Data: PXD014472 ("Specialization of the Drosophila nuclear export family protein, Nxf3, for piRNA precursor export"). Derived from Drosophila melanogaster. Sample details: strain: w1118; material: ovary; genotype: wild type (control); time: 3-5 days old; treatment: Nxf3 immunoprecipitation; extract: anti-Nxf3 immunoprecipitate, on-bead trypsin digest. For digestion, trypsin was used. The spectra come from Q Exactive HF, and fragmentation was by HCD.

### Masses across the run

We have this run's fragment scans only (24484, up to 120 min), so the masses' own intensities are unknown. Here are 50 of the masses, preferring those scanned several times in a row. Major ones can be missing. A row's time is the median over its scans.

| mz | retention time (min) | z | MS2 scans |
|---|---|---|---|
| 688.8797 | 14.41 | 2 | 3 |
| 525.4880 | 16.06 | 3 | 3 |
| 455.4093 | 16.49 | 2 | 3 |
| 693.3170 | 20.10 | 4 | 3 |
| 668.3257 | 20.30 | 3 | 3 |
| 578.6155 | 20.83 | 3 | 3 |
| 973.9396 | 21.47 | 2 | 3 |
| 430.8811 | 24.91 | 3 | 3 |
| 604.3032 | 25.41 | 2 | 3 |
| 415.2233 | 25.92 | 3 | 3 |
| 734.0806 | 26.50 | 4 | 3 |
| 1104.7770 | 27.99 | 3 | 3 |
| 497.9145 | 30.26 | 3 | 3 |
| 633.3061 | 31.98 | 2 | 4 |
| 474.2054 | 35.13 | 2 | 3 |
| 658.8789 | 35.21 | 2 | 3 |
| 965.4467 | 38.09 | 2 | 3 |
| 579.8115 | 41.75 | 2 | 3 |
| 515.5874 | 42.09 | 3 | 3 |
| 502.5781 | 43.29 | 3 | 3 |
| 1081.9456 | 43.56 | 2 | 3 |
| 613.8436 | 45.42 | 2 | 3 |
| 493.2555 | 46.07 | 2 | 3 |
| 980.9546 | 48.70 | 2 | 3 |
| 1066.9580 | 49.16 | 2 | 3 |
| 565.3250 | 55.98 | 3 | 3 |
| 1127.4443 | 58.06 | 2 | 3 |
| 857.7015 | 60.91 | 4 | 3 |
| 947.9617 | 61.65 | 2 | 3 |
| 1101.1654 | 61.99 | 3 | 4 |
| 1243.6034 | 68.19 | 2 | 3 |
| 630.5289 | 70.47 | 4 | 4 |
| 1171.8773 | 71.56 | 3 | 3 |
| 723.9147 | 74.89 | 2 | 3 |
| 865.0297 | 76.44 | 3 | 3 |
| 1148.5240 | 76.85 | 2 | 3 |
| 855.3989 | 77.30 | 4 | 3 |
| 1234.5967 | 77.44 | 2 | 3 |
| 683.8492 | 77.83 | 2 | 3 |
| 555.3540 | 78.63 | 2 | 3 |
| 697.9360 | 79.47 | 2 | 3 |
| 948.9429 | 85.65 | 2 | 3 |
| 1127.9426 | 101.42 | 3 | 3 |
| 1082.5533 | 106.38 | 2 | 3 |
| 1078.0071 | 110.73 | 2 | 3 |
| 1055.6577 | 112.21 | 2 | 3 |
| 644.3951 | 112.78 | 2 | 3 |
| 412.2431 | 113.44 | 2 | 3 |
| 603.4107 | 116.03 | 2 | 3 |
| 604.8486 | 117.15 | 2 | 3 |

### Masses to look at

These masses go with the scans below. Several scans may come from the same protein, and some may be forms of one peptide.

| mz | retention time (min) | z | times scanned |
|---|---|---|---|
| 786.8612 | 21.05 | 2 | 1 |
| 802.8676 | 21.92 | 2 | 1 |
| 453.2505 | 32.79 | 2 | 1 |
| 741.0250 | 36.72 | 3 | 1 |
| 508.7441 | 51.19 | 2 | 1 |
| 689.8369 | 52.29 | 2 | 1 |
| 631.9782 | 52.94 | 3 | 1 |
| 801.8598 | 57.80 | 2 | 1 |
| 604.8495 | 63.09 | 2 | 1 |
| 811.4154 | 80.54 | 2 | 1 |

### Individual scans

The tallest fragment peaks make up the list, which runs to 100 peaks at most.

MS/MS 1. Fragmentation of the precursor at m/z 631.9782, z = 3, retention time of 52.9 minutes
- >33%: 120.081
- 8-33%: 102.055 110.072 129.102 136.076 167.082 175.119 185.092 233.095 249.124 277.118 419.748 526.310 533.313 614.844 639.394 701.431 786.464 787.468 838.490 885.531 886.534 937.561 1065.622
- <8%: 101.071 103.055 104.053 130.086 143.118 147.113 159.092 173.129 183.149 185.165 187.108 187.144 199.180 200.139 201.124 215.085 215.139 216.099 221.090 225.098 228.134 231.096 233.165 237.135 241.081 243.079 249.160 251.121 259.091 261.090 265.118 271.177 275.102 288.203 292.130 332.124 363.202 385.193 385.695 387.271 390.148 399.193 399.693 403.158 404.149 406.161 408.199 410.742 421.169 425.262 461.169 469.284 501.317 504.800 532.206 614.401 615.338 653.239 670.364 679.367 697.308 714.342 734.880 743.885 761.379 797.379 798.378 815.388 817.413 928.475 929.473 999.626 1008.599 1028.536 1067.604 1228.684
Best match: EMFEEYGAVHSINVLR 99%
Fragment ions: 175.119 y1, 288.203 y2, 387.271 y3, 501.317 y4, 614.401 y5, 701.431 y6, 838.490 y7, 419.748 y7++, 937.561 y8, 469.284 y8++, 1008.599 y9, 504.800 y9++, 1065.622 y10, 533.313 y10++, 1228.684 y11, 614.844 y11++, 679.367 y12++, 743.885 y13++, 817.413 y14++, 261.090 b2, 697.308 b12++, 271.177 y2-NH3, 410.742 y7-H2O++, 670.364 y12-H2O++, 734.880 y13-H2O++, 243.079 b2-H2O, 390.148 b3-H2O, 102.055 a1, 233.095 a2, 173.129 int(SI-CO), 200.139 int(IN-CO), 201.124 int(SI), 225.098 int(HS), 228.134 int(IN), 231.096 int(EE-CO), 237.135 int(VH), 241.081 int(EE-H2O), 249.124 int(FE-CO), 259.091 int(EE), 277.118 int(FE), 292.130 int(YGA), 406.161 int(FEE), 421.169 int(EYGA), 104.053 Imm-M, 110.072 Imm-H, 120.081 Imm-F, 136.076 Imm-Y

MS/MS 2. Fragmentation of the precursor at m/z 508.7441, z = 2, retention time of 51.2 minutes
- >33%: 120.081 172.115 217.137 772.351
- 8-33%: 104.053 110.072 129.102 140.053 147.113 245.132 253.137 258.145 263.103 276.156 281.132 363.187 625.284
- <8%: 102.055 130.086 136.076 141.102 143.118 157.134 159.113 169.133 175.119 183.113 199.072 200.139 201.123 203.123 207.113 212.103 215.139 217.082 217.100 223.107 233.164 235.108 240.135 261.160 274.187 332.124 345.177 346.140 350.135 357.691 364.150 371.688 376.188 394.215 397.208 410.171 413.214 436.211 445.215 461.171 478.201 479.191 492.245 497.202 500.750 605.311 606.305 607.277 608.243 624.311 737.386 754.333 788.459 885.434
Best match: MIFDFSEK 99%
Fragment ions: 147.113 y1, 276.156 y2, 363.187 y3, 625.284 y5, 772.351 y6, 885.434 y7, 245.132 b2, 129.102 y1-H2O, 130.086 y1-NH3, 258.145 y2-H2O, 345.177 y3-H2O, 492.245 y4-H2O, 607.277 y5-H2O, 754.333 y6-H2O, 217.137 a2, 199.072 int(SE-H2O), 207.113 int(FS-CO), 217.082 int(SE), 233.164 int(IF-CO), 235.108 int(FS), 261.160 int(IF), 263.103 int(FD), 332.124 int(DFS-H2O), 346.140 int(FSE-H2O), 350.135 int(DFS), 364.150 int(FSE), 376.188 int(IFD), 410.171 int(FDF), 497.202 int(FDFS), 102.055 Imm-E, 104.053 Imm-M, 120.081 Imm-F

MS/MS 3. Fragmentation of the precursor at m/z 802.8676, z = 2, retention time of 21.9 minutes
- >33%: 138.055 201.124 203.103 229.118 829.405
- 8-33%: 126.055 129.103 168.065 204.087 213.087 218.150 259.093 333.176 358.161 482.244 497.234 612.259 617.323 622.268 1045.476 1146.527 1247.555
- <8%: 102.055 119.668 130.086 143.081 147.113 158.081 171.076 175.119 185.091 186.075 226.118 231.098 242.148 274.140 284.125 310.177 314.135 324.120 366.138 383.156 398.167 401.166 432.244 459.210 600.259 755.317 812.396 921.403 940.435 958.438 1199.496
Best match: VEETTSEPDANVDAK 99%
Fragment ions: 147.113 y1, 218.150 y2, 333.176 y3, 432.244 y4, 617.323 y6, 829.405 y8, 958.438 y9, 1045.476 y10, 1146.527 y11, 229.118 b2, 358.161 b3, 459.210 b4, 129.103 y1-H2O, 130.086 y1-NH3, 940.435 y9-H2O, 201.124 a2, 185.091 int(PD-CO), 203.103 int(TT), 213.087 int(PD), 231.098 int(ET), 259.093 int(EE), 284.125 int(PDA), 314.135 int(SEP), 398.167 int(PDAN), 497.234 int(PDANV), 612.259 int(PDANVD), 102.055 Imm-E

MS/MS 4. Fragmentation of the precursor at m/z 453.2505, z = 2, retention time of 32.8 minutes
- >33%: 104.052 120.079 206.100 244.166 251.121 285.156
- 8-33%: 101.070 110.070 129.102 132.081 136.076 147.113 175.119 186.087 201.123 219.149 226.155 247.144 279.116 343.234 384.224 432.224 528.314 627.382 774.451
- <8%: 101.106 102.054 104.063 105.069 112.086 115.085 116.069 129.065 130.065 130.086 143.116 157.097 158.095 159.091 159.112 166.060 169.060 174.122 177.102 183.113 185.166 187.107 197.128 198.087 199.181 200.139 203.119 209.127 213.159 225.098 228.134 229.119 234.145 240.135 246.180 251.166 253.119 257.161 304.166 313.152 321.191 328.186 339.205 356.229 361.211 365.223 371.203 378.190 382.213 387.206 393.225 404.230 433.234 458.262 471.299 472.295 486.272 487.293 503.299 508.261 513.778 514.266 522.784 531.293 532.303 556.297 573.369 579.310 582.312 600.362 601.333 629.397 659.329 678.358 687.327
Best match: MFVGQVPK 99%
Fragment ions: 147.113 y1, 244.166 y2, 343.234 y3, 528.314 y5, 627.382 y6, 774.451 y7, 279.116 b2, 129.102 y1-H2O, 130.086 y1-NH3, 226.155 y2-H2O, 251.121 a2, 157.097 int(VG), 186.087 int(GQ), 197.128 int(VP), 200.139 int(QV-CO), 219.149 int(FV-CO), 228.134 int(QV), 247.144 int(FV), 285.156 int(VGQ), 304.166 int(FVG), 384.224 int(VGQV), 432.224 int(FVGQ), 101.070 Imm-Q, 101.106 Imm-K, 104.052 Imm-M, 120.079 Imm-F

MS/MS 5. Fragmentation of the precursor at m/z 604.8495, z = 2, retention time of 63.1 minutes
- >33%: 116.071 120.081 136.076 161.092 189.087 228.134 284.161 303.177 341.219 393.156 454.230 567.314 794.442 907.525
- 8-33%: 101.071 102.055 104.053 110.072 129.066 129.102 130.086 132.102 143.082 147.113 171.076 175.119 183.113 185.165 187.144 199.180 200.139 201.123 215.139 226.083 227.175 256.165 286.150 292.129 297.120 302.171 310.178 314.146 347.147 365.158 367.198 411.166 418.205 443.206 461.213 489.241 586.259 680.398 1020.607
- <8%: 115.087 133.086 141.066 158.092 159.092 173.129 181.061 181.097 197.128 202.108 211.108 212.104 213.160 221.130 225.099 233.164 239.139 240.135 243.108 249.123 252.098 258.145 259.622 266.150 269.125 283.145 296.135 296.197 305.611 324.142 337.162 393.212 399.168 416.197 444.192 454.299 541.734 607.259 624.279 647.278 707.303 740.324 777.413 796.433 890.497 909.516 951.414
Best match: STLLNILSGYK 99%
Fragment ions: 147.113 y1, 310.178 y2, 367.198 y3, 454.230 y4, 567.314 y5, 284.161 y5++, 680.398 y6, 794.442 y7, 907.525 y8, 1020.607 y9, 189.087 b2, 302.171 b3, 129.102 y1-H2O, 130.086 y1-NH3, 777.413 y7-NH3, 890.497 y8-NH3, 171.076 b2-H2O, 161.092 a2, 173.129 int(LS-CO), 183.113 int(LS-H2O), 187.144 int(TL-CO), 197.128 int(TL-H2O), 199.180 int(LL-CO), 200.139 int(LN-CO), 201.123 int(LS), 215.139 int(TL), 227.175 int(LL), 228.134 int(LN), 240.135 int(LSG-H2O), 258.145 int(LSG), 341.219 int(LLN), 454.299 int(LLNI), 136.076 Imm-Y

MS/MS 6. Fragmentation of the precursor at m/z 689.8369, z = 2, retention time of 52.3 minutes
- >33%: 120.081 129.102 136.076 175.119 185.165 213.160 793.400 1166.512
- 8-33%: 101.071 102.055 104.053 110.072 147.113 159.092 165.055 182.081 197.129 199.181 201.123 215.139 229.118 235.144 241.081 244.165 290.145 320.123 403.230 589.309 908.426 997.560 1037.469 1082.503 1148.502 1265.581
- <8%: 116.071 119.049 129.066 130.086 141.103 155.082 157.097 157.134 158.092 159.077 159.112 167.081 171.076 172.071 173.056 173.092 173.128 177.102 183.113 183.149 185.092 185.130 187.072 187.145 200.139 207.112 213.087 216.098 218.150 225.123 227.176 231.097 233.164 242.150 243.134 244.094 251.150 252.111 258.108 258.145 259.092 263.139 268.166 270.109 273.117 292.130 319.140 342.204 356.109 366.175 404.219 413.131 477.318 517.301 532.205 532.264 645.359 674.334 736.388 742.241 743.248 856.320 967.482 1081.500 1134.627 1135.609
Best match: IVEEDGFWIDR 99%
Fragment ions: 175.119 y1, 290.145 y2, 403.230 y3, 589.309 y4, 793.400 y6, 908.426 y7, 1037.469 y8, 1166.512 y9, 1265.581 y10, 213.160 b2, 342.204 b3, 158.092 y1-NH3, 273.117 y2-NH3, 1148.502 y9-H2O, 185.165 a2, 173.056 int(DG), 201.123 int(VE-CO), 229.118 int(VE), 231.097 int(EE-CO), 241.081 int(EE-H2O), 259.092 int(EE), 320.123 int(DGF), 102.055 Imm-E, 120.081 Imm-F, 159.092 Imm-W

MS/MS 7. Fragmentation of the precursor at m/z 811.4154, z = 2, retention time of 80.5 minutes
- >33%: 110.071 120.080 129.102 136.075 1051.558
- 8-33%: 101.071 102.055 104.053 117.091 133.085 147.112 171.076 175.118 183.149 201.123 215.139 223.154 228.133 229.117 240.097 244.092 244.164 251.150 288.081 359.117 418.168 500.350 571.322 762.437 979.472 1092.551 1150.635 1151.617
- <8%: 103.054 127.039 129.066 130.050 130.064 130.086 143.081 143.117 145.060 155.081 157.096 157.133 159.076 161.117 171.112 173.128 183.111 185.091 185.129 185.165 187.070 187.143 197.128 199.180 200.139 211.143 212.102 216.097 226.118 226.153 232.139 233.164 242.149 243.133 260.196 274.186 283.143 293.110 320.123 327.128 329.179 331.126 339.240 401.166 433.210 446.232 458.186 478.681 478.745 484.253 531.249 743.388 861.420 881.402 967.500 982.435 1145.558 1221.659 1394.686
Best match: IDGDAVGTMFDLLVR 90%
Fragment ions: 175.118 y1, 274.186 y2, 500.350 y4, 1051.558 y9, 1150.635 y10, 1221.659 y11, 229.117 b2, 401.166 b4, 201.123 a2, 228.133 int(AVG), 244.092 int(GDA), 288.081 int(DGD), 329.179 int(AVGT), 359.117 int(DGDA), 104.053 Imm-M, 120.080 Imm-F

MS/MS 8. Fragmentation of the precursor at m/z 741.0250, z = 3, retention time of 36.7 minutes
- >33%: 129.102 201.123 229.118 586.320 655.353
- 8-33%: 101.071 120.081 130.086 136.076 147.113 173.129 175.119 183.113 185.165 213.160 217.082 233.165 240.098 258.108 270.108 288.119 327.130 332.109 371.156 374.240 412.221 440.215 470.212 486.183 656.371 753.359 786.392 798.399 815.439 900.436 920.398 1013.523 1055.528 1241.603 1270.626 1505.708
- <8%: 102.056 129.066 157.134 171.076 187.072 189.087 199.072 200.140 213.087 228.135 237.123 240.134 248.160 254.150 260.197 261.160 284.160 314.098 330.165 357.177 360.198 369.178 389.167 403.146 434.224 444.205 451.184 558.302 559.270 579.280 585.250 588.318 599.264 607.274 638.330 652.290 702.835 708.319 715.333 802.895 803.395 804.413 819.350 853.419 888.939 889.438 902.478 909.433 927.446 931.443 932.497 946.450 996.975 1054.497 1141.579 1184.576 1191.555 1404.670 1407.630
Best match: LDTDATVTYGEKEPDPDNIK 99%
Fragment ions: 147.113 y1, 260.197 y2, 374.240 y3, 586.320 y5, 798.399 y7, 927.446 y8, 1055.528 y9, 1184.576 y10, 1241.603 y11, 1404.670 y12, 702.835 y12++, 1505.708 y13, 753.359 y13++, 802.895 y14++, 853.419 y15++, 888.939 y16++, 946.450 y17++, 996.975 y18++, 1054.497 y19++, 229.118 b2, 330.165 b3, 129.102 y1-H2O, 130.086 y1-NH3, 909.433 y8-H2O, 599.264 b6-H2O, 201.123 a2, 270.108 int(TDA-H2O), 288.119 int(TDA), 314.098 int(DTD-H2O), 327.130 int(PDN), 332.109 int(DTD), 389.167 int(TDAT), 403.146 int(DTDA), 440.215 int(PDNI), 451.184 int(TYGE), 652.290 int(PDPDNI), 102.056 Imm-E, 136.076 Imm-Y, 803.395 y14++ M+1, 889.438 y16++ M+1
Probable co-eluting peptide: IVEQLNMPPTGQR [z=2] - 175.119 y1, 213.160 b2, 360.198 y3, 558.302 y5, 655.353 y6, 786.392 y7, 900.436 y8, 1013.523 y9, 1141.579 y10, 1270.626 y11

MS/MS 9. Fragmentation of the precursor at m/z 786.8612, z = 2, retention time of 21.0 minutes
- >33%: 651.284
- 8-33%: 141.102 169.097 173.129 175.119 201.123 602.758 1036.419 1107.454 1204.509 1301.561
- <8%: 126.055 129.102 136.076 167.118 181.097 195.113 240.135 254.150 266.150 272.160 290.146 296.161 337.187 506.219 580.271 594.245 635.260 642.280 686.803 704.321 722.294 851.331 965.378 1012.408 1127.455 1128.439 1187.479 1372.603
Best match: TVAPPAANESESEDR 99%
Fragment ions: 175.119 y1, 290.146 y2, 506.219 y4, 635.260 y5, 722.294 y6, 851.331 y7, 965.378 y8, 1036.419 y9, 1107.454 y10, 1204.509 y11, 602.758 y11++, 1301.561 y12, 651.284 y12++, 1372.603 y13, 686.803 y13++, 201.123 b2, 272.160 b3, 1187.479 y11-NH3, 594.245 y11-NH3++, 642.280 y12-H2O++, 254.150 b3-H2O, 173.129 a2, 141.102 int(AP-CO), 167.118 int(PP-CO), 169.097 int(AP), 195.113 int(PP), 240.135 int(PAA), 266.150 int(APP), 337.187 int(APPA), 580.271 int(PPAANE)

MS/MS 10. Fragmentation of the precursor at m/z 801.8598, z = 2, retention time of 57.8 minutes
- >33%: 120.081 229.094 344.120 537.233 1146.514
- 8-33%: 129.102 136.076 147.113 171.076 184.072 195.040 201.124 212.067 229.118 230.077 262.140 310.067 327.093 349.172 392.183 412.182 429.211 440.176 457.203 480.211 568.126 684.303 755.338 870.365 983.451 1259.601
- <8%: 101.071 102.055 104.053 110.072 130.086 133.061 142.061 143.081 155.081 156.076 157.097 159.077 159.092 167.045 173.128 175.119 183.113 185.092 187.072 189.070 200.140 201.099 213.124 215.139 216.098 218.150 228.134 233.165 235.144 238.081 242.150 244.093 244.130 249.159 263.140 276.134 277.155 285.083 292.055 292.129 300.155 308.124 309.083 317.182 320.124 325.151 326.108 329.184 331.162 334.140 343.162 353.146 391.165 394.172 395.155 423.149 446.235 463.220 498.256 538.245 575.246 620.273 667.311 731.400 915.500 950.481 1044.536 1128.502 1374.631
Best match: NNDIYLDAFGMSDK 99%
Fragment ions: 147.113 y1, 262.140 y2, 349.172 y3, 480.211 y4, 537.233 y5, 684.303 y6, 755.338 y7, 870.365 y8, 983.451 y9, 1146.514 y10, 1259.601 y11, 1374.631 y12, 229.094 b2, 344.120 b3, 457.203 b4, 620.273 b5, 129.102 y1-H2O, 130.086 y1-NH3, 244.130 y2-H2O, 331.162 y3-H2O, 1128.502 y10-H2O, 212.067 b2-NH3, 326.108 b3-H2O, 327.093 b3-NH3, 440.176 b4-NH3, 201.099 a2, 429.211 a4, 159.077 int(DA-CO), 187.072 int(DA), 189.070 int(GM), 201.124 int(DI-CO), 229.118 int(DI), 230.077 int(ND), 249.159 int(IY-CO), 276.134 int(AFG), 277.155 int(IY), 300.155 int(LDA), 334.140 int(DAF), 343.162 int(NDI), 392.183 int(DIY), 463.220 int(YLDA), 104.053 Imm-M, 120.081 Imm-F, 136.076 Imm-Y

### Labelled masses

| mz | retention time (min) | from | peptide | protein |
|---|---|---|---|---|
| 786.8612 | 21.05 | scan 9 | TVAPPAANESESEDR | Acn |
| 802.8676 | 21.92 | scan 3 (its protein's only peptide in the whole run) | VEETTSEPDANVDAK | spn-F (rests on one peptide) |
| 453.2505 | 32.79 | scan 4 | MFVGQVPK | bru1 |
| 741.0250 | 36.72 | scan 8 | LDTDATVTYGEKEPDPDNIK | bru1 |
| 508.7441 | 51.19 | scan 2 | MIFDFSEK | bru1 |
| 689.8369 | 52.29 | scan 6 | IVEEDGFWIDR | Acn |
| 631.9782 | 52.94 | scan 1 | EMFEEYGAVHSINVLR | bru1 |
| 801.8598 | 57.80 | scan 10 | NNDIYLDAFGMSDK | bru1 |
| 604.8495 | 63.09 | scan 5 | STLLNILSGYK | Uncharacterized protein, isoform A (Q8IPV3) |
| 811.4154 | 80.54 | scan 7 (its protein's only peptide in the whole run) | IDGDAVGTMFDLLVR | ENGase (rests on one peptide) |

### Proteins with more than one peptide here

- Scans 1, 2, 4, 8 and 10: 5 peptides of Bruno 1, isoform F (bru1, Q8IP89). These scans cover residues 14-35, 133-160 and 169-184 of its 620 residues.
- Scans 6 and 9: 2 peptides of Acinus, isoform A (Acn, Q9VJ12). These scans cover residues 126-140 and 471-481 of its 739 residues.